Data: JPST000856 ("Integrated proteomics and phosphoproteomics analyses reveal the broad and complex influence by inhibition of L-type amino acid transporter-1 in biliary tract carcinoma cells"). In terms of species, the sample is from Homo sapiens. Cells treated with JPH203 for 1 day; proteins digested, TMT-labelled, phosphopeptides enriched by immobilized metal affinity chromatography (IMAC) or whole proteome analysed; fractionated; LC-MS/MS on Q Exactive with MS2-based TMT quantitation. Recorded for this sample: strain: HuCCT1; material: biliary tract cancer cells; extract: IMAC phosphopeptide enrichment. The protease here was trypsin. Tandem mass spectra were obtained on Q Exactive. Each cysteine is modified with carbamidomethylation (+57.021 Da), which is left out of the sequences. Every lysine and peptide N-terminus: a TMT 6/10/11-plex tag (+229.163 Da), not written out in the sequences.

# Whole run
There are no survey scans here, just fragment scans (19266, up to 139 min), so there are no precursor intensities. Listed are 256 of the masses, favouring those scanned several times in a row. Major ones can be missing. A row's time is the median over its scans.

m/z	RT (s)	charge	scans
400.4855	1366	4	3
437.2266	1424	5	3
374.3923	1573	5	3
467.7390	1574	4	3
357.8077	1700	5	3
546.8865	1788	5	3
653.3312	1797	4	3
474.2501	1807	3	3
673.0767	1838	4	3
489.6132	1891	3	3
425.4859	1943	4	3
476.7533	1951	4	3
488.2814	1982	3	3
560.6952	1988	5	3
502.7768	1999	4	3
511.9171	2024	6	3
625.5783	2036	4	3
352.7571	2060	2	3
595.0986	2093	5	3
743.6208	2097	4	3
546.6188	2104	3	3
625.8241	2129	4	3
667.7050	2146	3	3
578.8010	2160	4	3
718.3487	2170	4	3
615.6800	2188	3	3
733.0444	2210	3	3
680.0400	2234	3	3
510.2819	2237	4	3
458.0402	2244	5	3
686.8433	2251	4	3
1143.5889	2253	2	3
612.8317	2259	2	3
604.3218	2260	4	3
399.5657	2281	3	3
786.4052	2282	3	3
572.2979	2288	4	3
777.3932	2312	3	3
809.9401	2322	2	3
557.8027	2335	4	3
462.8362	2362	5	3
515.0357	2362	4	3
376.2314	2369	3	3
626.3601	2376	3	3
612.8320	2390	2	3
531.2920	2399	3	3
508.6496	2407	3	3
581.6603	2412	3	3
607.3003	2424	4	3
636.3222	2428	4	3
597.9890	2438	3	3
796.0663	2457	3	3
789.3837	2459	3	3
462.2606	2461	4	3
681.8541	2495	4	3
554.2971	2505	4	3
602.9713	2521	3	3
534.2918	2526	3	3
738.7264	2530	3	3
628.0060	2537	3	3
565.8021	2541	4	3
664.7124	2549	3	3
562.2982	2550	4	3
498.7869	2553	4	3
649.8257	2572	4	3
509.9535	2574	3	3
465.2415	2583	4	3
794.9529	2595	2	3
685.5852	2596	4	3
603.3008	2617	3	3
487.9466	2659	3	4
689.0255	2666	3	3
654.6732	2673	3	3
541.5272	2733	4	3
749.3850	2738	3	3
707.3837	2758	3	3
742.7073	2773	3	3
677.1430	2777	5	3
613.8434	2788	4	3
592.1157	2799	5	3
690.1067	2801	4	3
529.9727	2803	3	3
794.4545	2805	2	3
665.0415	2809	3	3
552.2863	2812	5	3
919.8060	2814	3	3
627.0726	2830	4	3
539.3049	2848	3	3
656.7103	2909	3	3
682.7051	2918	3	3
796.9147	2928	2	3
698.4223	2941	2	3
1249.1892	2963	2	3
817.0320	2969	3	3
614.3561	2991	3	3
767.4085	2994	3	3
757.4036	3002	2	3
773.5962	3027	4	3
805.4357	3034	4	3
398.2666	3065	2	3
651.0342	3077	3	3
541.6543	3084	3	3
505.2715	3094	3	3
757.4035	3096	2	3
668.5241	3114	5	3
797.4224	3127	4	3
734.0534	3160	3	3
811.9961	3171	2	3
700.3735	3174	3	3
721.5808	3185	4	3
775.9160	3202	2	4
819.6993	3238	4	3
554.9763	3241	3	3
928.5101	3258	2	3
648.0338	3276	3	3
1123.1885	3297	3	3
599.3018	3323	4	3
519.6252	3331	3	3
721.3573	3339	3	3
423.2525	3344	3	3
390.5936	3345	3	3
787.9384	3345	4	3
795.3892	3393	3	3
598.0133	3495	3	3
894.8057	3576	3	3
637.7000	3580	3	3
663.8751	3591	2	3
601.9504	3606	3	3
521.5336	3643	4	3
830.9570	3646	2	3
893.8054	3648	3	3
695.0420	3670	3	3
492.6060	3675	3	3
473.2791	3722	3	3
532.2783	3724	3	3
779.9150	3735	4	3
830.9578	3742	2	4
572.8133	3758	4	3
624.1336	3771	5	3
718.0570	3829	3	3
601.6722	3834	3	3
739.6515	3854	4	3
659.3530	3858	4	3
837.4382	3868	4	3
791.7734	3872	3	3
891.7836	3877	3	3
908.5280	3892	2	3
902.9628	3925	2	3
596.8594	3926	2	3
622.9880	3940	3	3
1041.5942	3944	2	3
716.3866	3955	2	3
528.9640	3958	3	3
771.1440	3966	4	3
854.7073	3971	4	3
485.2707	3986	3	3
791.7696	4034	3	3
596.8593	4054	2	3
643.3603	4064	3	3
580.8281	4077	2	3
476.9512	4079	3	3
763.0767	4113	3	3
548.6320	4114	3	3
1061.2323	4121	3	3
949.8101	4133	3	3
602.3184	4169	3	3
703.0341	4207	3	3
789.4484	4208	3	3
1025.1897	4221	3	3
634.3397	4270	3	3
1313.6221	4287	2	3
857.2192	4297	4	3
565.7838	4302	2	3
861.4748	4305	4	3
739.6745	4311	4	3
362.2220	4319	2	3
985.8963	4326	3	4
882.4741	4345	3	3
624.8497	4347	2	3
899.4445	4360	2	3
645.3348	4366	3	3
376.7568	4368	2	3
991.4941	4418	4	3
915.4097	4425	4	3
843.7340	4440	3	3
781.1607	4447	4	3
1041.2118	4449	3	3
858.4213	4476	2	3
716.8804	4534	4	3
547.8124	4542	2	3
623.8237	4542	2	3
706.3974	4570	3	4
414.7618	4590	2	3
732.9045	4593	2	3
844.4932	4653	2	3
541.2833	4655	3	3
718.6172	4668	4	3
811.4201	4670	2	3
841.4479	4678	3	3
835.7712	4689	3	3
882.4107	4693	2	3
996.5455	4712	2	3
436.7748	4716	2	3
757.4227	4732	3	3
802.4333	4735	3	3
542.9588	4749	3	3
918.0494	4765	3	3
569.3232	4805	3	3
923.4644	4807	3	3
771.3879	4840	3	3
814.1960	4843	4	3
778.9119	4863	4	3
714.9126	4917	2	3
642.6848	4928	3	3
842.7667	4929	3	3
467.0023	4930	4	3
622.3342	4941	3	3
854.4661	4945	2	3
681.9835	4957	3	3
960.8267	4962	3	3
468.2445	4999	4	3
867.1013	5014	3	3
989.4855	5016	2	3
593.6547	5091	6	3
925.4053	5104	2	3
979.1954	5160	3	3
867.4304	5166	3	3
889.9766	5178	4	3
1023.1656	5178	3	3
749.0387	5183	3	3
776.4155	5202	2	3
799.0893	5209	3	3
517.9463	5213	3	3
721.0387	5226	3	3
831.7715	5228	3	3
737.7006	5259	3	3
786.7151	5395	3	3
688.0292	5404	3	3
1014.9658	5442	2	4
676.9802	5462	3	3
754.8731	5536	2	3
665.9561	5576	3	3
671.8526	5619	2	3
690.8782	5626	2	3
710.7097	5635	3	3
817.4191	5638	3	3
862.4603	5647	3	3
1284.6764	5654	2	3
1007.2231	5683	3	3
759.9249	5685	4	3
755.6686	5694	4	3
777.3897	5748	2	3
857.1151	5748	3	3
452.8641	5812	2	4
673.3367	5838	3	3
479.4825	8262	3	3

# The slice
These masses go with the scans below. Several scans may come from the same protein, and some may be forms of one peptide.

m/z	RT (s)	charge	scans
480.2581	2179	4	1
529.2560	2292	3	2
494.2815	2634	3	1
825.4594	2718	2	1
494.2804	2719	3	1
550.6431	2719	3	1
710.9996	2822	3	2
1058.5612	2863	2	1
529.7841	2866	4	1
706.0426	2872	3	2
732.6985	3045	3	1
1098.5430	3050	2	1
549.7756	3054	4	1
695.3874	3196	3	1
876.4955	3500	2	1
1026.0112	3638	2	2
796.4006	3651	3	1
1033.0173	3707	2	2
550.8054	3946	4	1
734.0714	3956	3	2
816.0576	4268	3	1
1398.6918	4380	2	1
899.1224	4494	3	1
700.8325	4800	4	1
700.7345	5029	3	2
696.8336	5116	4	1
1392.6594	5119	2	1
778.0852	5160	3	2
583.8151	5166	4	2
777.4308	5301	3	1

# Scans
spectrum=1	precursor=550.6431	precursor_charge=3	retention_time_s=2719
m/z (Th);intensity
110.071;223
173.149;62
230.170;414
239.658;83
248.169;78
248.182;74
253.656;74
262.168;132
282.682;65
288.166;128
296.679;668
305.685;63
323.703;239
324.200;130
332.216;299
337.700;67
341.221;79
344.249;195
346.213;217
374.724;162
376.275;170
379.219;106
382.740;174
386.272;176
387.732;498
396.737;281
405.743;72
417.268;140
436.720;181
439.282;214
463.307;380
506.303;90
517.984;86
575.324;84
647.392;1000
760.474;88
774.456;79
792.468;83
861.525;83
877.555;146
What each peak is:
376.275: y1
463.307: y2
647.392: y4
324.200: y4^2+
760.474: y5
861.525: y6
386.272: b1
262.168: b2^2+
506.303: b2-NH3
253.656: b2-NH3^2+
296.679: b3-H3PO4^2+
346.213: b4-H3PO4^2+
792.468: b5-H3PO4
396.737: b5-H3PO4^2+
436.720: b5-H2O^2+
517.984: precursor-H3PO4^3+
110.071: imm. H
230.170: cleaved tag
Suggested sequence: RHS(+79.97)VTLPSSK (98%)
From: mRNA decay activator protein ZFP36L1 (ZFP36L1, Q07352)

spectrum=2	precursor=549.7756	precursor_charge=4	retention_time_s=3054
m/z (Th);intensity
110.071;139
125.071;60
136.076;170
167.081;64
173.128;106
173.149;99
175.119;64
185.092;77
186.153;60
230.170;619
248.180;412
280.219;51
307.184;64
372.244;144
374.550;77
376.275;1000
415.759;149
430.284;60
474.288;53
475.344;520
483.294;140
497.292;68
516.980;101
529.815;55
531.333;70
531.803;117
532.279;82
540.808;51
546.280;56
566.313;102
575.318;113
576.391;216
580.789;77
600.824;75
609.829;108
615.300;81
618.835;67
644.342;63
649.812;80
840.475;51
What each peak is:
376.275: y1
475.344: y2
576.391: y3
546.280: b5^2+
372.244: b3-H3PO4^2+
415.759: b4-H3PO4^2+
497.292: b5-H3PO4^2+
540.808: b6-H3PO4^2+
580.789: b6-H2O^2+
136.076: imm. Y
230.170: cleaved tag
Suggested sequence: KSS(+79.97)SYSSSS(+79.97)TTVK (15%); or KSS(+79.97)SYSSS(+79.97)STTVK (15%); or KSS(+79.97)SYSS(+79.97)SSTTVK (10%); or KS(+79.97)SSYSSSS(+79.97)TTVK (10%)
From: Proteinase-activated receptor 2 (F2RL1, P55085), if the peptide is right

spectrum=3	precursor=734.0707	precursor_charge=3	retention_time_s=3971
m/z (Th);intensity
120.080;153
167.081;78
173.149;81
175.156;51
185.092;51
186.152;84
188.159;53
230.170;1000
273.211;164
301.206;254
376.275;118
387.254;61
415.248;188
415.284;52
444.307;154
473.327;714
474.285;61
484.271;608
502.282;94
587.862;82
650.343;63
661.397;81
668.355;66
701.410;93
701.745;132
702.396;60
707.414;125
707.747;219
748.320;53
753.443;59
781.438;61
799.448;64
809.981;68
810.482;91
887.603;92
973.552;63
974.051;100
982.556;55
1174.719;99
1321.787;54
What each peak is:
376.275: y1
473.327: y2
887.603: y4
444.307: y4^2+
1174.719: y7
587.862: y7^2+
1321.787: y8
661.397: y8^2+
809.981: y11^2+
301.206: b1
415.248: b2
484.271: b3-H3PO4
668.355: b5-H3PO4
748.320: b5-H2O
781.438: b6-H3PO4
273.211: a1
387.254: a2
701.410: precursor-H3PO4^3+
167.081: int(PS-H2O)
185.092: int(PS)
415.284: int(GK)
120.080: imm. F
230.170: cleaved tag
701.745: precursor-H3PO4^3+ iso1
810.482: y11^2+ iso1
Suggested sequence: ANS(+79.97)PSLFGTEGKPK (95%)
From: SH3 domain-containing kinase-binding protein 1 (SH3KBP1, Q96B97)

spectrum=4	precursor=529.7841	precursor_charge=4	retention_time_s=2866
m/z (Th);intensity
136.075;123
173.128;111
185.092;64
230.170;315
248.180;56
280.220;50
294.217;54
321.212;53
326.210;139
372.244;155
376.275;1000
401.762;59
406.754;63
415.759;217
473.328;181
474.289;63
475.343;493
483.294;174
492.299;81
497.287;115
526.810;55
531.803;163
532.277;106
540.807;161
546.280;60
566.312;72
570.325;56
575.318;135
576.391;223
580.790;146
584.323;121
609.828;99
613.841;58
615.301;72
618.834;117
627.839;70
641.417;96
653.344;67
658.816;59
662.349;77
What each peak is:
376.275: y1
475.343: y2
576.391: y3
294.217: b1^2+
546.280: b5^2+
372.244: b3-H3PO4^2+
415.759: b4-H3PO4^2+
497.287: b5-H3PO4^2+
540.807: b6-H3PO4^2+
580.790: b6-H2O^2+
584.323: b7-H3PO4^2+
627.839: b8-H3PO4^2+
136.075: imm. Y
230.170: cleaved tag
Suggested sequence: KSS(+79.97)SYSSSSTTVK (65%); or KS(+79.97)SSYSSSSTTVK (25%); or KSSS(+79.97)YSSSSTTVK (5%)
From: Proteinase-activated receptor 2 (F2RL1, P55085)

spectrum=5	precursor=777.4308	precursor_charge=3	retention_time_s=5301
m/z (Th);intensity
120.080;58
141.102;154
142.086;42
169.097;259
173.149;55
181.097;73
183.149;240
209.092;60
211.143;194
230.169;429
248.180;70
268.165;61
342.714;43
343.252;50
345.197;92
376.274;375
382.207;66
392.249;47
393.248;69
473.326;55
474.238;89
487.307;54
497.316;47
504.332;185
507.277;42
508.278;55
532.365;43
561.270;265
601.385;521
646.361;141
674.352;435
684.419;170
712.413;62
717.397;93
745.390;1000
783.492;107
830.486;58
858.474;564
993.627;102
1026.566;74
What each peak is:
376.274: y1
504.332: y2
601.385: y3
345.197: b1
474.238: b2
561.270: b3
674.352: b4
745.390: b5
858.474: b6
1026.566: b8
487.307: y2-NH3
684.419: y4-H3PO4
342.714: y4-H3PO4^2+
783.492: y5-H3PO4
392.249: y5-H3PO4^2+
993.627: y7-H3PO4
497.316: y7-H3PO4^2+
646.361: a4
717.397: a5
141.102: int(PA-CO)
169.097: int(PA)
183.149: int(LP-CO)
211.143: int(LP)
268.165: int(PAV)
382.207: int(PAVN)
230.169: cleaved tag
Suggested sequence: DESLALPAVNPLVT(+79.97)PQK (99%)
From: Dedicator of cytokinesis protein 9 (DOCK9, Q9BZ29)

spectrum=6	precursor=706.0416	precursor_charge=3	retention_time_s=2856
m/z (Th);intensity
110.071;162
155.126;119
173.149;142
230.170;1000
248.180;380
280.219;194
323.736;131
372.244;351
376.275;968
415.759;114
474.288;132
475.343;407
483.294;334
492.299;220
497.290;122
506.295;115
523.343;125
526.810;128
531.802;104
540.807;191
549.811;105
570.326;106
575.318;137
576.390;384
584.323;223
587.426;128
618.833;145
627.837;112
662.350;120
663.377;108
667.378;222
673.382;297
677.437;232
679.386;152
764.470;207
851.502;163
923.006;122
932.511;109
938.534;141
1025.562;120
What each peak is:
376.275: y1
475.343: y2
576.390: y3
677.437: y4
764.470: y5
851.502: y6
938.534: y7
1025.562: y8
587.426: b1
372.244: b3-H3PO4^2+
415.759: b4-H3PO4^2+
497.290: b5-H3PO4^2+
540.807: b6-H3PO4^2+
584.323: b7-H3PO4^2+
627.837: b8-H3PO4^2+
673.382: precursor-H3PO4^3+
230.170: cleaved tag
Suggested sequence: KSS(+79.97)SYSSSSTTVK (75%); or KS(+79.97)SSYSSSSTTVK (15%); or KSSS(+79.97)YSSSSTTVK (5%)
From: Proteinase-activated receptor 2 (F2RL1, P55085)

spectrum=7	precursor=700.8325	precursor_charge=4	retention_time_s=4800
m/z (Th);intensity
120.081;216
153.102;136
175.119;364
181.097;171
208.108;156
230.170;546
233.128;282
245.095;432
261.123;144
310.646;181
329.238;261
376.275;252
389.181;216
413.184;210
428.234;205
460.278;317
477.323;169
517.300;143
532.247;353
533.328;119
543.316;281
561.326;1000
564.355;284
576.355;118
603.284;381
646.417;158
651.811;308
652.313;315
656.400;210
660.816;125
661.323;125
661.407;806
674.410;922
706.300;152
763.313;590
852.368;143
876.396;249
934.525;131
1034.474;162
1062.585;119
What each peak is:
175.119: y1
532.247: y5
603.284: y6
763.313: y7
876.396: y8
329.238: b1
460.278: b2
561.326: b3
674.410: b4
934.525: b6
1062.585: b7
543.316: b3-H2O
656.400: b4-H2O
533.328: a3
646.417: a4
233.128: int(PY-CO)
245.095: int(PM(+15.99))
261.123: int(PY)
389.181: int(PYQ)
413.184: int(PM(+15.99)PA)
230.170: cleaved tag
Suggested sequence: VMTIPYQPM(+15.99)PASS(+79.97)PVICAGGQDR (80%); or VMTIPYQPM(+15.99)PAS(+79.97)SPVICAGGQDR (20%)
From: Poly(rC)-binding protein 1 (PCBP1, Q15365)

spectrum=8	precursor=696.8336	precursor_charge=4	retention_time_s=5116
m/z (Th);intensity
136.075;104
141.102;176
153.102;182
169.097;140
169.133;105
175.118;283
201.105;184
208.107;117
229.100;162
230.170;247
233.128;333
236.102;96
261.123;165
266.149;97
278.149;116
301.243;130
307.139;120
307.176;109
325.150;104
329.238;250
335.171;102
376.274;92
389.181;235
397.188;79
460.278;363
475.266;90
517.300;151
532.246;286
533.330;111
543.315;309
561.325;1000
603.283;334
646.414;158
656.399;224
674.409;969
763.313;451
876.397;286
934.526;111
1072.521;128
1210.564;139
What each peak is:
175.118: y1
532.246: y5
603.283: y6
763.313: y7
876.397: y8
1072.521: y10
329.238: b1
460.278: b2
561.325: b3
674.409: b4
934.526: b6
543.315: b3-H2O
656.399: b4-H2O
301.243: a1
533.330: a3
646.414: a4
141.102: int(PA-CO)
169.097: int(PA)
201.105: int(PM-CO)
229.100: int(PM)
233.128: int(PY-CO)
261.123: int(PY)
389.181: int(PYQ)
397.188: int(PMPA)
136.075: imm. Y
230.170: cleaved tag
Suggested sequence: VMTIPYQPMPASS(+79.97)PVICAGGQDR (80%); or VMTIPYQPMPAS(+79.97)SPVICAGGQDR (15%)
From: Poly(rC)-binding protein 1 (PCBP1, Q15365)

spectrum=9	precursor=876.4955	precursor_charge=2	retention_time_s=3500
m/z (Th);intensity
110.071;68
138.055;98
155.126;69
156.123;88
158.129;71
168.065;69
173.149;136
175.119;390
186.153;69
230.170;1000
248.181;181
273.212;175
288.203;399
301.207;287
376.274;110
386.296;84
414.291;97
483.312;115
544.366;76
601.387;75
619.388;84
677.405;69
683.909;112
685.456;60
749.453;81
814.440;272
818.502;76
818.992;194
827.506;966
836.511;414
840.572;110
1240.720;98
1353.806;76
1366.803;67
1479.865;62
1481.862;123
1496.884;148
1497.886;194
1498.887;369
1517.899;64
What each peak is:
175.119: y1
288.203: y2
814.440: y8
301.207: b1
414.291: b2
1240.720: y10-H3PO4
1353.806: y11-H3PO4
677.405: y11-H3PO4^2+
483.312: b3-H3PO4
840.572: b4-H3PO4
619.388: b9-H3PO4^2+
1366.803: b10-H3PO4
683.909: b10-H3PO4^2+
273.212: a1
386.296: a2
827.506: precursor-H3PO4^2+
230.170: cleaved tag
Suggested sequence: ALS(+79.97)KPGTAAELR (99%)
From: Dedicator of cytokinesis protein 9 (DOCK9, Q9BZ29)

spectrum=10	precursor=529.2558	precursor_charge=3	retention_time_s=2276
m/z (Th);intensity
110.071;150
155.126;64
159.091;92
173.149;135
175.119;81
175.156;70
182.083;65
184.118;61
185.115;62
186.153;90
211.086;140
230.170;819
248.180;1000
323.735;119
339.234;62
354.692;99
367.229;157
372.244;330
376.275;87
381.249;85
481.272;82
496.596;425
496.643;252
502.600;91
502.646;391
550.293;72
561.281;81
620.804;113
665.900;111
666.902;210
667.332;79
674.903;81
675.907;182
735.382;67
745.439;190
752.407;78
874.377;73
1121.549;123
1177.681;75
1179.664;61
What each peak is: no assignments
Suggested sequence: no peptide assigned

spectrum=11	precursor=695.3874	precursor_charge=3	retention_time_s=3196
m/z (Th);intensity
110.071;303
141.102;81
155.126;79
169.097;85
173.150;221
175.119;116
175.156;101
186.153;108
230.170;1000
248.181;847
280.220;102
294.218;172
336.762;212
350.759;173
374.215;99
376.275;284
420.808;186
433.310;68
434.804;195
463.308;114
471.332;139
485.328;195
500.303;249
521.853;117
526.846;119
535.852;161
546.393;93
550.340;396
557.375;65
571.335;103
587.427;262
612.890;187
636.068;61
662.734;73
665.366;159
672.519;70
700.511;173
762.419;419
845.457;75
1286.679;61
What each peak is:
376.275: y1
463.308: y2
550.340: y3
665.366: y4
762.419: y5
587.427: b1
294.218: b1^2+
700.511: b2
350.759: b2^2+
434.804: b4^2+
485.328: b5^2+
535.852: b6^2+
845.457: y6-H3PO4
1286.679: y11-H3PO4
526.846: b6-H2O^2+
612.890: b8-H3PO4^2+
672.519: a2
662.734: precursor-H3PO4^3+
141.102: int(PA-CO)
169.097: int(PA)
230.170: cleaved tag
Suggested sequence: KLPATTAT(+79.97)PDSSK (80%); or KLPATT(+79.97)ATPDSSK (5%)
From: SH3 domain-containing kinase-binding protein 1 (SH3KBP1, Q96B97)

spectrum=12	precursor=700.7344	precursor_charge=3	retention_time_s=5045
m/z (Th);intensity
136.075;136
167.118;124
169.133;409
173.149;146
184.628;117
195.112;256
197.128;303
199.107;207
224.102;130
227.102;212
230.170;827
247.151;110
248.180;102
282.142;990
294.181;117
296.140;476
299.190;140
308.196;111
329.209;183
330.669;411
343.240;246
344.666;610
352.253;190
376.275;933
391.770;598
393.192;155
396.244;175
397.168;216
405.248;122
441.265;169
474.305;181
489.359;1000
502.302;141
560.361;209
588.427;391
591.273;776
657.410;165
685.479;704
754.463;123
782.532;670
What each peak is:
376.275: y1
489.359: y2
588.427: y3
685.479: y4
343.240: y4^2+
782.532: y5
391.770: y5^2+
397.168: b1
591.273: b3
396.244: b2-H3PO4
167.118: int(PP-CO)
169.133: int(PV-CO)
195.112: int(PP)
197.128: int(PV)
199.107: int(PE-CO)
227.102: int(PE)
294.181: int(PPV)
308.196: int(PPL)
405.248: int(PPPL)
502.302: int(PPPPL)
230.170: cleaved tag
Suggested sequence: S(+79.97)PPPPPPLPEPPVLK (99%)
From: Death-inducer obliterator 1 (DIDO1, Q9BTC0)

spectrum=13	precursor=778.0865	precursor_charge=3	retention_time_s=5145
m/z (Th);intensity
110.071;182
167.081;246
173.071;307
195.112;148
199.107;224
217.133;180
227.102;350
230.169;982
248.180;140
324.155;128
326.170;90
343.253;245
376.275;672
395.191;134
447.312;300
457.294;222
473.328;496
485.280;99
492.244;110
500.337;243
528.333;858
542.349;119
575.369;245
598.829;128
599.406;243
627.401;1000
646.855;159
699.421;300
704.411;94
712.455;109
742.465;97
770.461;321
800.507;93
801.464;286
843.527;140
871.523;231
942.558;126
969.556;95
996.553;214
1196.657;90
What each peak is:
376.275: y1
447.312: y2
575.369: y3
704.411: y4
801.464: y5
343.253: b1
457.294: b3
528.333: b4
627.401: b5
871.523: b7
942.558: b8
969.556: y7-H3PO4
485.280: y7-H3PO4^2+
646.855: y10-H3PO4^2+
500.337: a4
599.406: a5
843.527: a7
195.112: int(PP)
199.107: int(PE-CO)
227.102: int(PE)
324.155: int(PPE)
326.170: int(PEV)
395.191: int(APPE)
230.169: cleaved tag
Suggested sequence: LGGAVPFAPPEVS(+79.97)PEQAK (99%)
From: Uncharacterized protein FLJ45252 (Q6ZSR9)

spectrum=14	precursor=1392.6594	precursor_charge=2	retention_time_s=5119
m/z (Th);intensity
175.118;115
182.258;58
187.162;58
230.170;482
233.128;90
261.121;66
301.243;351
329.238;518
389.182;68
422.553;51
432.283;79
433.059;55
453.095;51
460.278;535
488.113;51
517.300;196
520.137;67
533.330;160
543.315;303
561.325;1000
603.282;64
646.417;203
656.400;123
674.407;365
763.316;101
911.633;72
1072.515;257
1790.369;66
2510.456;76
What each peak is:
175.118: y1
603.282: y6
763.316: y7
1072.515: y10
329.238: b1
460.278: b2
561.325: b3
674.407: b4
543.315: b3-H2O
656.400: b4-H2O
301.243: a1
432.283: a2
533.330: a3
646.417: a4
233.128: int(PY-CO)
261.121: int(PY)
389.182: int(PYQ)
230.170: cleaved tag
Suggested sequence: VMTIPYQPMPASS(+79.97)PVICAGGQDR (65%); or VMTIPYQPMPAS(+79.97)SPVICAGGQDR (15%); or VMTIPY(+79.97)QPMPASSPVICAGGQDR (10%)
From: Poly(rC)-binding protein 1 (PCBP1, Q15365)

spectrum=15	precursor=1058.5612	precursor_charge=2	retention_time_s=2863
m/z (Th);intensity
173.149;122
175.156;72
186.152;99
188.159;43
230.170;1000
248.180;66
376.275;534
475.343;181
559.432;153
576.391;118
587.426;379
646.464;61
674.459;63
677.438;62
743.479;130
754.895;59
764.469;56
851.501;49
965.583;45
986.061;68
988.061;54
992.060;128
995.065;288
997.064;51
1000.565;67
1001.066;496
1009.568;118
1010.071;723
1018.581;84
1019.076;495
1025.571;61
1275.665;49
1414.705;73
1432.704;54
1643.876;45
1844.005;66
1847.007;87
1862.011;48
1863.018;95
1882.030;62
What each peak is:
376.275: y1
475.343: y2
576.391: y3
677.438: y4
764.469: y5
851.501: y6
1025.571: y8
1275.665: y10
587.426: b1
674.459: b2
743.479: b3-H3PO4
559.432: a1
646.464: a2
1009.568: precursor-H3PO4^2+
230.170: cleaved tag
Suggested sequence: KSS(+79.97)SYSSSSTTVK (95%)
From: Proteinase-activated receptor 2 (F2RL1, P55085)

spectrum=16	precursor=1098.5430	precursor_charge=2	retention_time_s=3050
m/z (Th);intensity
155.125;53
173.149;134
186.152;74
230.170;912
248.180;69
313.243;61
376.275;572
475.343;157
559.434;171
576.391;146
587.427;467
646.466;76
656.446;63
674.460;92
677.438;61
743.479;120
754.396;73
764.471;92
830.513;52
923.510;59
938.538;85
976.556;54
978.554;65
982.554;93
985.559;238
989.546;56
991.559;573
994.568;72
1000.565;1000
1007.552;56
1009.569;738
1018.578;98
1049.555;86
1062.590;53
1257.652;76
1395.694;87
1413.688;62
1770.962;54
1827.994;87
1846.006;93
Against scan 15, this peptide measures about 79.96 Da heavier. The peaks in common include that scan's b1, b2, y1, y2, y3, y4 and y5.
What each peak is:
376.275: y1
475.343: y2
576.391: y3
677.438: y4
764.471: y5
938.538: y7
587.427: b1
674.460: b2
1007.552: y8-H3PO4
1257.652: y10-H3PO4
656.446: b2-H2O
743.479: b3-H3PO4
830.513: b4-H3PO4
559.434: a1
646.466: a2
1049.555: precursor-H3PO4^2+
230.170: cleaved tag
Suggested sequence: KSS(+79.97)SYS(+79.97)SSSTTVK (75%); or KSSS(+79.97)YS(+79.97)SSSTTVK (5%)
From: Proteinase-activated receptor 2 (F2RL1, P55085), if the peptide is right

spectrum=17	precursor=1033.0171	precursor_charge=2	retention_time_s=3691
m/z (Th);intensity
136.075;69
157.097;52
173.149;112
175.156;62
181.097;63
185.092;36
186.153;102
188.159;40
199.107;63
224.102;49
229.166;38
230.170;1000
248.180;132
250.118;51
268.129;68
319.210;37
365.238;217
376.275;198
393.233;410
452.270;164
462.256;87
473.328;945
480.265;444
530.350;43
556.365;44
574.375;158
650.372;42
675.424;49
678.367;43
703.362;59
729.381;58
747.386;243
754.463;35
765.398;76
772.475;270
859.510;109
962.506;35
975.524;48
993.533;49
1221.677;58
What each peak is:
376.275: y1
473.328: y2
574.375: y3
675.424: y4
772.475: y5
859.510: y6
393.233: b1
480.265: b2
678.367: b4
765.398: b5
556.365: y3-H2O
754.463: y5-H2O
462.256: b2-H2O
747.386: b5-H2O
365.238: a1
452.270: a2
650.372: a4
157.097: int(SP-CO)
181.097: int(PT-H2O)
185.092: int(SP)
199.107: int(PT)
136.075: imm. Y
230.170: cleaved tag
Suggested sequence: YSPTSPT(+79.97)YSPTTPK (50%); or YSPTS(+79.97)PTYSPTTPK (25%); or YSPTSPTY(+79.97)SPTTPK (10%); or YSPTSPTYS(+79.97)PTTPK (10%)
From: DNA-directed RNA polymerase II subunit RPB1 (POLR2A, P24928)

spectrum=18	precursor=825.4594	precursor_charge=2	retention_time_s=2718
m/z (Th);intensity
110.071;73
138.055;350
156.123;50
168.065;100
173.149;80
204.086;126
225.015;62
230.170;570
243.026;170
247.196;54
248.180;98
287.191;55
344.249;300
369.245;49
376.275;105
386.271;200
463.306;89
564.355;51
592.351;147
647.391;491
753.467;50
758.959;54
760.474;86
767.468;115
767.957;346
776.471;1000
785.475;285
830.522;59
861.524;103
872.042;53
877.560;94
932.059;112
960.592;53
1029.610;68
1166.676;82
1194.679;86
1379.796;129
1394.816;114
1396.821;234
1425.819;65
Same neutral mass as scan 1, in a different charge state and at about the same time. Recurring here: that scan's b1, y1, y2, y4, y5 and y6.
What each peak is:
376.275: y1
463.306: y2
647.391: y4
760.474: y5
861.524: y6
960.592: y7
386.271: b1
1029.610: y8-H3PO4
1166.676: y9-H3PO4
592.351: b3-H3PO4
776.471: precursor-H3PO4^2+
110.071: imm. H
230.170: cleaved tag
Suggested sequence: RHS(+79.97)VTLPSSK (99%)
From: mRNA decay activator protein ZFP36L1 (ZFP36L1, Q07352)

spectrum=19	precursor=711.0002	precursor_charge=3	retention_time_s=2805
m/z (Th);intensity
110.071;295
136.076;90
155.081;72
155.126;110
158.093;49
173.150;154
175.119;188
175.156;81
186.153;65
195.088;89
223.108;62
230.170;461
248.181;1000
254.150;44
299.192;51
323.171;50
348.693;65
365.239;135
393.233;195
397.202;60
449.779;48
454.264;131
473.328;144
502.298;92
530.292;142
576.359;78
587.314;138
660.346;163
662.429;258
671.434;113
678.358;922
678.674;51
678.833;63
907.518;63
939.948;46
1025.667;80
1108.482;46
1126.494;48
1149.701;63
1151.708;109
What each peak is:
473.328: y2
393.233: b1
678.358: b4
660.346: b4-H2O
365.239: a1
136.076: imm. Y
230.170: cleaved tag
Suggested sequence: YSPTSPTYS(+79.97)PTS(+79.97)PK (15%); or YSPTS(+79.97)PTYSPTS(+79.97)PK (5%); or YSPTSPTY(+79.97)SPTS(+79.97)PK (5%); or YSPTSPTYSPT(+79.97)S(+79.97)PK (5%)
From: DNA-directed RNA polymerase II subunit RPB1 (POLR2A, P24928), if the peptide is right

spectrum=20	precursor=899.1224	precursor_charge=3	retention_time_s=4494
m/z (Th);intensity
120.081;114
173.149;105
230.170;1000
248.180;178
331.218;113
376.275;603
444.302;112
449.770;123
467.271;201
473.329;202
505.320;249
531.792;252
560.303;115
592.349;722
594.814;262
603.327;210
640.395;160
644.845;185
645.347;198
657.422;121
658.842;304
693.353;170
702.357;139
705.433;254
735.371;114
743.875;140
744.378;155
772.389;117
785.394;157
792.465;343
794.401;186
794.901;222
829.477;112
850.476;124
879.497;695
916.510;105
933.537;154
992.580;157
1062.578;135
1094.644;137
What each peak is:
376.275: y1
505.320: y2
592.349: y3
705.433: y4
792.465: y5
879.497: y6
992.580: y7
657.422: b4
933.537: b6
467.271: b6^2+
1062.578: b7
531.792: b7^2+
560.303: b8^2+
640.395: b4-NH3
916.510: b6-NH3
594.814: b9-H3PO4^2+
658.842: b10-H3PO4^2+
702.357: b11-H3PO4^2+
120.081: imm. F
230.170: cleaved tag
Suggested sequence: RSLAFEEGS(+79.97)QSTTISSLSEK (95%)
From: Serine-protein kinase ATM (ATM, Q13315)

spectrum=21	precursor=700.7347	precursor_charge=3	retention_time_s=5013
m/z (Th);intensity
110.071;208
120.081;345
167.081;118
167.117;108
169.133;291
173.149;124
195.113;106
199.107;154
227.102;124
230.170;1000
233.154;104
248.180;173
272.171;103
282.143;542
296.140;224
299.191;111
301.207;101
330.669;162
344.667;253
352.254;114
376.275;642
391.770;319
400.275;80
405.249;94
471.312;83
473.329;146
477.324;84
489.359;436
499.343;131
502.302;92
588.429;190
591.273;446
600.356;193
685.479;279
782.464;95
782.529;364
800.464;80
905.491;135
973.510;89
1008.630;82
Same precursor as scan 12. The peaks in common include that scan's b3, y1, y2, y3, y4, y5 and y5^2+.
What each peak is:
376.275: y1
489.359: y2
588.429: y3
685.479: y4
782.529: y5
391.770: y5^2+
1008.630: y7
591.273: b3
405.249: int(PPPL)
502.302: int(PPPPL)
230.170: cleaved tag
Suggested sequence: S(+79.97)PPPPPPLPEPPVLK (99%)
From: Death-inducer obliterator 1 (DIDO1, Q9BTC0)

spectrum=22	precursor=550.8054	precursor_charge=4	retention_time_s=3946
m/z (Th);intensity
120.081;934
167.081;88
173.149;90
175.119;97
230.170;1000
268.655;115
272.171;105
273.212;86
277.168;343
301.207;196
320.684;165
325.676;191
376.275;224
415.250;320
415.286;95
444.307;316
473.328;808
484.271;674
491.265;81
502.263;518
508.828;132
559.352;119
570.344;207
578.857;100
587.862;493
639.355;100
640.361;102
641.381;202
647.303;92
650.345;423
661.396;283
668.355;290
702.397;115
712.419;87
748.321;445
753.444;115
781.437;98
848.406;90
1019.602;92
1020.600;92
Same neutral mass as scan 3, at another charge and at about the same time. Shared peaks include scan 3's b1, b2, y1, y2, y4^2+, y7^2+ and y8^2+.
What each peak is:
376.275: y1
473.328: y2
444.307: y4^2+
508.828: y5^2+
559.352: y6^2+
587.862: y7^2+
661.396: y8^2+
301.207: b1
415.250: b2
578.857: y7-H2O^2+
484.271: b3-H3PO4
668.355: b5-H3PO4
748.321: b5-H2O
781.437: b6-H3PO4
273.212: a1
415.286: int(GK)
502.263: int(PSLFG)
641.381: int(EGKP)
120.081: imm. F
230.170: cleaved tag
Suggested sequence: ANS(+79.97)PSLFGTEGKPK (99%)
From: SH3 domain-containing kinase-binding protein 1 (SH3KBP1, Q96B97)

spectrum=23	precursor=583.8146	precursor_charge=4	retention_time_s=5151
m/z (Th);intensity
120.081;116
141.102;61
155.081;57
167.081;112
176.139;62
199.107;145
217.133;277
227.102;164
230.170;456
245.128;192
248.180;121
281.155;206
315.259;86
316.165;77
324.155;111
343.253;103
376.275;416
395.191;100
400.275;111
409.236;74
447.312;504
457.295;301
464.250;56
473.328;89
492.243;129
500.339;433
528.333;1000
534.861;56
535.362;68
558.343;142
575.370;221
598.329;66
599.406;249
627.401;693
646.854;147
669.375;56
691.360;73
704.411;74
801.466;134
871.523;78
The same neutral mass as scan 13, in a different charge state and at about the same time. The peaks in common include scan 13's b4, b5, b7, y1, y2, y3, y4 and y5.
What each peak is:
376.275: y1
447.312: y2
575.370: y3
704.411: y4
801.466: y5
343.253: b1
400.275: b2
457.295: b3
528.333: b4
627.401: b5
871.523: b7
558.343: y3-NH3
598.329: y9-H3PO4^2+
646.854: y10-H3PO4^2+
315.259: a1
500.339: a4
599.406: a5
199.107: int(PE-CO)
217.133: int(PF-CO)
227.102: int(PE)
245.128: int(PF)
316.165: int(PFA)
324.155: int(PPE)
395.191: int(APPE)
120.081: imm. F
230.170: cleaved tag
Suggested sequence: LGGAVPFAPPEVS(+79.97)PEQAK (99%)
From: Uncharacterized protein FLJ45252 (Q6ZSR9)

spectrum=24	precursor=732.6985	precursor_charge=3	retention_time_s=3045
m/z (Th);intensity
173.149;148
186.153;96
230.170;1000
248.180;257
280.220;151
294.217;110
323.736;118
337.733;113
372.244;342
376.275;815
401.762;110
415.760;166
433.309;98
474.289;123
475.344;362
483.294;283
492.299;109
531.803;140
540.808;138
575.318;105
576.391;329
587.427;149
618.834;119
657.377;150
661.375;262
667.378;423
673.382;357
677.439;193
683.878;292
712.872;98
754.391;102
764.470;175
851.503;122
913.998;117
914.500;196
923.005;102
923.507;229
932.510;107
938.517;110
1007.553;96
Against scan 15, the neutral mass is about 79.97 Da heavier. The peaks in common include scan 15's b1, y1, y2, y3, y4, y5 and y6.
What each peak is:
376.275: y1
475.344: y2
576.391: y3
677.439: y4
764.470: y5
851.503: y6
587.427: b1
294.217: b1^2+
337.733: b2^2+
1007.553: y8-H3PO4
372.244: b3-H3PO4^2+
415.760: b4-H3PO4^2+
540.808: b6-H3PO4^2+
230.170: cleaved tag
Suggested sequence: KSS(+79.97)SYSS(+79.97)SSTTVK (75%); or KSSS(+79.97)YSS(+79.97)SSTTVK (5%); or KSS(+79.97)SYS(+79.97)SSSTTVK (5%); or KSS(+79.97)SYSSS(+79.97)STTVK (5%)
From: Proteinase-activated receptor 2 (F2RL1, P55085)

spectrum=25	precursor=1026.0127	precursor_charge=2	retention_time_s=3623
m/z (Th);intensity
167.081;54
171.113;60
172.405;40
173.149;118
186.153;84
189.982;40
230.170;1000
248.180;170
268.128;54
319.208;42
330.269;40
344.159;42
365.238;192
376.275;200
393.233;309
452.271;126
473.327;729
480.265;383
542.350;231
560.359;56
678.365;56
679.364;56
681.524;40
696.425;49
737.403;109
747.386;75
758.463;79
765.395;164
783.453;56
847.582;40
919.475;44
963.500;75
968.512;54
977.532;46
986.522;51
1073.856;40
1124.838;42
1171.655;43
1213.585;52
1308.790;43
What each peak is:
376.275: y1
473.327: y2
560.359: y3
758.463: y5
393.233: b1
480.265: b2
678.365: b4
765.395: b5
963.500: b7
542.350: y3-H2O
747.386: b5-H2O
365.238: a1
452.271: a2
737.403: a5
230.170: cleaved tag
Suggested sequence: YSPTSPTYS(+79.97)PTSPK (70%); or YSPTSPTYSPTS(+79.97)PK (10%); or YSPTSPTYSPT(+79.97)SPK (10%)
From: DNA-directed RNA polymerase II subunit RPB1 (POLR2A, P24928)

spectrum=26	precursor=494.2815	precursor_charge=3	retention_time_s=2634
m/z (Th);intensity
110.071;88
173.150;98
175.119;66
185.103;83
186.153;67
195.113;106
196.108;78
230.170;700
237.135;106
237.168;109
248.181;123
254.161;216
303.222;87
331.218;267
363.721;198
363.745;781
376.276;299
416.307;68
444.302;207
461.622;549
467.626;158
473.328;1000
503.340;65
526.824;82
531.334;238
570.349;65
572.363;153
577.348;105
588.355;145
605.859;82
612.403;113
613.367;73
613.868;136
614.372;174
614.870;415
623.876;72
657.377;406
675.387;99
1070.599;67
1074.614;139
What each peak is:
376.276: y1
473.328: y2
237.168: y2^2+
363.745: y4^2+
331.218: b1
444.302: b2
531.334: b3
588.355: b4
612.403: y3-NH3
526.824: y8-H3PO4^2+
570.349: b4-H2O
657.377: b5-H3PO4
303.222: a1
416.307: a2
503.340: a3
461.622: precursor-H3PO4^3+
254.161: int(PR)
230.170: cleaved tag
Suggested sequence: TLSGS(+79.97)PRPK (99%)
From: CDK5 and ABL1 enzyme substrate 1 (CABLES1, Q8TDN4)

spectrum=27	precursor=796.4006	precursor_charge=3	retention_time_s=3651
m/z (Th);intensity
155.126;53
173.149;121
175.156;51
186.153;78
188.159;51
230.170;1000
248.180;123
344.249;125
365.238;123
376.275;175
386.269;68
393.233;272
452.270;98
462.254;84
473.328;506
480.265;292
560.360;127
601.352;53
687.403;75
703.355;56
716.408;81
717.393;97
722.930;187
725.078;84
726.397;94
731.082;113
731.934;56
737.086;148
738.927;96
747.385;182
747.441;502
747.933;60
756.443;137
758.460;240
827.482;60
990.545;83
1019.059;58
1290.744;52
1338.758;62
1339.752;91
What each peak is:
376.275: y1
473.328: y2
560.360: y3
758.460: y5
393.233: b1
480.265: b2
827.482: y6-H3PO4
990.545: y7-H3PO4
722.930: y9-H3PO4^2+
462.254: b2-H2O
747.385: b5-H3PO4
601.352: b7-H3PO4^2+
365.238: a1
452.270: a2
230.170: cleaved tag
Suggested sequence: YSPTS(+79.97)PKYS(+79.97)PTSPK (85%); or YSPT(+79.97)SPKYS(+79.97)PTSPK (10%)
From: DNA-directed RNA polymerase II subunit RPB1 (POLR2A, P24928)

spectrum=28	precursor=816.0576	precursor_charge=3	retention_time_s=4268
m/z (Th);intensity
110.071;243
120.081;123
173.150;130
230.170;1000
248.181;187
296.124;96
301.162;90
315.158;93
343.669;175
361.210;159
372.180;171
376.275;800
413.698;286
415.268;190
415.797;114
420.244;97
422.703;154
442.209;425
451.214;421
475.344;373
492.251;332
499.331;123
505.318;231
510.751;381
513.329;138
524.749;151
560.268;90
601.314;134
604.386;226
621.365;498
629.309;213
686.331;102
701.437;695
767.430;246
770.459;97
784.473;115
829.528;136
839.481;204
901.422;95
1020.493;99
What each peak is:
376.275: y1
475.344: y2
604.386: y3
701.437: y4
361.210: b1
492.251: b2
629.309: b3
315.158: b3^2+
686.331: b4
343.669: b4^2+
372.180: b5^2+
422.703: b6^2+
901.422: b7
451.214: b7^2+
524.749: b8^2+
560.268: b9^2+
770.459: y5-H3PO4
413.698: b6-H2O^2+
442.209: b7-H2O^2+
601.314: a3
110.071: imm. H
120.081: imm. F
230.170: cleaved tag
Suggested sequence: MMHGGTGFAGIDSSS(+79.97)PEVK (80%); or MMHGGTGFAGIDS(+79.97)SSPEVK (10%); or MMHGGTGFAGIDSS(+79.97)SPEVK (10%)
From: Poly(rC)-binding protein 1 (PCBP1, Q15365)

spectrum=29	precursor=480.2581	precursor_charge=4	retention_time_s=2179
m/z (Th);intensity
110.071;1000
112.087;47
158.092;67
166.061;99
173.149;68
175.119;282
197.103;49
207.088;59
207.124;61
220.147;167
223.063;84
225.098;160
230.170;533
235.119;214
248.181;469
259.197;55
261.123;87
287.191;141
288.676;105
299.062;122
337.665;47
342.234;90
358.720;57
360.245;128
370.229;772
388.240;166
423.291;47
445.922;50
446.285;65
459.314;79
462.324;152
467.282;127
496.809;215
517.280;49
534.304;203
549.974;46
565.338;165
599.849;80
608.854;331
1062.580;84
What each peak is:
175.119: y1
534.304: y4
446.285: y5^2+
496.809: y6^2+
565.338: y7^2+
608.854: y8^2+
287.191: b1
158.092: y1-NH3
517.280: y4-NH3
599.849: y8-H2O^2+
370.229: b2-H3PO4
467.282: b3-H3PO4
259.197: a1
197.103: int(HS-CO)
207.088: int(HS-H2O)
207.124: int(PH-CO)
225.098: int(HS)
235.119: int(PH)
261.123: int(PY)
459.314: int(TK)
110.071: imm. H
112.087: imm. R-NH3
230.170: cleaved tag
Suggested sequence: GT(+79.97)PHSHTKPYVR (85%); or GTPHS(+79.97)HTKPYVR (15%)
From: Large ribosomal subunit protein eL18 (RPL18, Q07020)

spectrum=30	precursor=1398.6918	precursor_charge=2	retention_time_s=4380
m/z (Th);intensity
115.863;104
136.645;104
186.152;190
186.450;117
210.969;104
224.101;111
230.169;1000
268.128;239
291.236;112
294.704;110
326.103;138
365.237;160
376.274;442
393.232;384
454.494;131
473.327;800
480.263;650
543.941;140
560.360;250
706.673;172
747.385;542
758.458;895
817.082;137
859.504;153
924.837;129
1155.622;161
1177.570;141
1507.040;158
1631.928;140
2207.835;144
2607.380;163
What each peak is:
376.274: y1
473.327: y2
560.360: y3
758.458: y5
859.504: y6
393.232: b1
480.263: b2
747.385: b5-H3PO4
365.237: a1
230.169: cleaved tag
Suggested sequence: YSPTS(+79.97)PTYSPTSPVYTPTSPK (55%); or YSPTSPTYS(+79.97)PTSPVYTPTSPK (10%); or YSPT(+79.97)SPTYSPTSPVYTPTSPK (10%); or YSPTSPTYSPTS(+79.97)PVYTPTSPK (5%)
From: DNA-directed RNA polymerase II subunit RPB1 (POLR2A, P24928), if the peptide is right

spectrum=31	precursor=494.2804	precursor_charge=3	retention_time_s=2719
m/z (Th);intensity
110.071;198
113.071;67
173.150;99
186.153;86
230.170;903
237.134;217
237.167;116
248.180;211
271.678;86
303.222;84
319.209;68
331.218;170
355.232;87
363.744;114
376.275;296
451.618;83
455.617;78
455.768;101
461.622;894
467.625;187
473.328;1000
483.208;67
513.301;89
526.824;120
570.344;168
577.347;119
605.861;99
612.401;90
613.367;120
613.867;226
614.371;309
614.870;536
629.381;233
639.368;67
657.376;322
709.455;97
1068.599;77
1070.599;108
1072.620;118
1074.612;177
The same precursor as scan 26. A modification may sit on another residue here, which would move the fragments between the two sites. Shared peaks include that scan's b1, y1, y2, y2^2+ and y4^2+.
What each peak is:
376.275: y1
473.328: y2
237.167: y2^2+
363.744: y4^2+
331.218: b1
612.401: y3-NH3
709.455: y4-NH3
355.232: y4-NH3^2+
526.824: y8-H3PO4^2+
570.344: b4-H3PO4
657.376: b5-H3PO4
455.768: b7-H3PO4^2+
303.222: a1
461.622: precursor-H3PO4^3+
230.170: cleaved tag
Suggested sequence: TLS(+79.97)GSPRPK (55%); or TLSGS(+79.97)PRPK (45%)
From: CDK5 and ABL1 enzyme substrate 1 (CABLES1, Q8TDN4)

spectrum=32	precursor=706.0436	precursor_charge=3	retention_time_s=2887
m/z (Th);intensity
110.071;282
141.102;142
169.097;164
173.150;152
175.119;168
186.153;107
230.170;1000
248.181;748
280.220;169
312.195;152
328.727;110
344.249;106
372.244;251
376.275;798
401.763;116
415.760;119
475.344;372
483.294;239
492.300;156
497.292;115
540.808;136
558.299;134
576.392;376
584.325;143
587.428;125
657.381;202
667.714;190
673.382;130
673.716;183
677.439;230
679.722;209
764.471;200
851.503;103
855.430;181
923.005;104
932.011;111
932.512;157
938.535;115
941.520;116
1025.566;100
Same neutral mass as scan 15, at another charge and at about the same time. A modification may sit on another residue here, which would move the fragments between the two sites. Recurring here: scan 15's b1, y1, y2, y3, y4, y5, y6 and y8.
What each peak is:
376.275: y1
475.344: y2
576.392: y3
677.439: y4
764.471: y5
851.503: y6
938.535: y7
1025.566: y8
587.428: b1
328.727: b2-H3PO4^2+
372.244: b3-H3PO4^2+
415.760: b4-H3PO4^2+
497.292: b5-H3PO4^2+
540.808: b6-H3PO4^2+
584.325: b7-H3PO4^2+
673.382: precursor-H3PO4^3+
230.170: cleaved tag
673.716: precursor-H3PO4^3+ iso1
Suggested sequence: KS(+79.97)SSYSSSSTTVK (85%); or KSS(+79.97)SYSSSSTTVK (15%)
From: Proteinase-activated receptor 2 (F2RL1, P55085)

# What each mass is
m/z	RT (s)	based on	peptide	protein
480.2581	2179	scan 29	GT(+79.97)PHSHTKPYVR (site uncertain)	RPL18
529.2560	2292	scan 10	unlabelled	-
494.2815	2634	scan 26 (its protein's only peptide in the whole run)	TLSGS(+79.97)PRPK	CABLES1 (rests on one peptide)
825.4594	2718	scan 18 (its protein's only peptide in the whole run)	RHS(+79.97)VTLPSSK	ZFP36L1 (rests on one peptide)
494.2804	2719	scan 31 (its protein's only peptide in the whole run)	TLS(+79.97)GSPRPK (site uncertain)	CABLES1 (rests on one peptide)
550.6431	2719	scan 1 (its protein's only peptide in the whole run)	RHS(+79.97)VTLPSSK	ZFP36L1 (rests on one peptide)
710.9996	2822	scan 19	YSPTSPTYS(+79.97)PTS(+79.97)PK (only a guess)	POLR2A, if the peptide is right
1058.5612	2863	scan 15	KSS(+79.97)SYSSSSTTVK	F2RL1
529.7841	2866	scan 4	KSS(+79.97)SYSSSSTTVK (site uncertain)	F2RL1
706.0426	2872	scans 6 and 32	KS(+79.97)SSYSSSSTTVK (site uncertain)	F2RL1
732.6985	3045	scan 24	KSS(+79.97)SYSS(+79.97)SSTTVK (site uncertain)	F2RL1
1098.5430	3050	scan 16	KSS(+79.97)SYS(+79.97)SSSTTVK (uncertain)	F2RL1, if the peptide is right
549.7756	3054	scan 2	KSS(+79.97)SYSSSS(+79.97)TTVK (only a guess)	F2RL1, if the peptide is right
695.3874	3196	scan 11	KLPATTAT(+79.97)PDSSK (site uncertain)	SH3KBP1
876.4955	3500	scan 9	ALS(+79.97)KPGTAAELR	DOCK9
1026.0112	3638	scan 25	YSPTSPTYS(+79.97)PTSPK (site uncertain)	POLR2A
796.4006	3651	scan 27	YSPTS(+79.97)PKYS(+79.97)PTSPK (site uncertain)	POLR2A
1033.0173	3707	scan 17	YSPTSPT(+79.97)YSPTTPK (site uncertain)	POLR2A
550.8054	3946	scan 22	ANS(+79.97)PSLFGTEGKPK	SH3KBP1
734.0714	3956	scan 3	ANS(+79.97)PSLFGTEGKPK	SH3KBP1
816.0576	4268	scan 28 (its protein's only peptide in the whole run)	MMHGGTGFAGIDSSS(+79.97)PEVK (site uncertain)	PCBP1 (rests on one peptide)
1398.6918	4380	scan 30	YSPTS(+79.97)PTYSPTSPVYTPTSPK (uncertain)	POLR2A, if the peptide is right
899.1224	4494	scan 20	RSLAFEEGS(+79.97)QSTTISSLSEK	ATM
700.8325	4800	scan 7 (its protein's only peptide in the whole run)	VMTIPYQPM(+15.99)PASS(+79.97)PVICAGGQDR (site uncertain)	PCBP1 (rests on one peptide)
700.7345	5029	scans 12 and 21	S(+79.97)PPPPPPLPEPPVLK	DIDO1
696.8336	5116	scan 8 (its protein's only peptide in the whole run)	VMTIPYQPMPASS(+79.97)PVICAGGQDR (site uncertain)	PCBP1 (rests on one peptide)
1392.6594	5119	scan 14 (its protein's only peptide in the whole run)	VMTIPYQPMPASS(+79.97)PVICAGGQDR (site uncertain)	PCBP1 (rests on one peptide)
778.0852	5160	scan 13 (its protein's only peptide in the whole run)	LGGAVPFAPPEVS(+79.97)PEQAK	Uncharacterized protein FLJ45252 (Q6ZSR9) (rests on one peptide)
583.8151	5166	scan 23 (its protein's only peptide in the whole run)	LGGAVPFAPPEVS(+79.97)PEQAK	Uncharacterized protein FLJ45252 (Q6ZSR9) (rests on one peptide)
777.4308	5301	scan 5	DESLALPAVNPLVT(+79.97)PQK	DOCK9

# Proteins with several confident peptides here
- Scans 3, 11 and 22: 2 peptides of SH3 domain-containing kinase-binding protein 1 (SH3KBP1, Q96B97). These scans cover residues 247-259 and 585-598 of its 665 residues.
- Scans 5 and 9: 2 peptides of Dedicator of cytokinesis protein 9 (DOCK9, Q9BZ29). These scans cover residues 19-30 and 1198-1214 of its 2069 residues.
- Scans 7, 8, 14 and 28: 2 peptides of Poly(rC)-binding protein 1 (PCBP1, Q15365). These scans cover residues 178-200 and 250-268 of its 356 residues.
- Scans 17, 25 and 27: 3 peptides of DNA-directed RNA polymerase II subunit RPB1 (POLR2A, P24928). These scans cover residues 1860-1887 and 1909-1922 of its 1970 residues. Scans 19 and 30 may belong here too.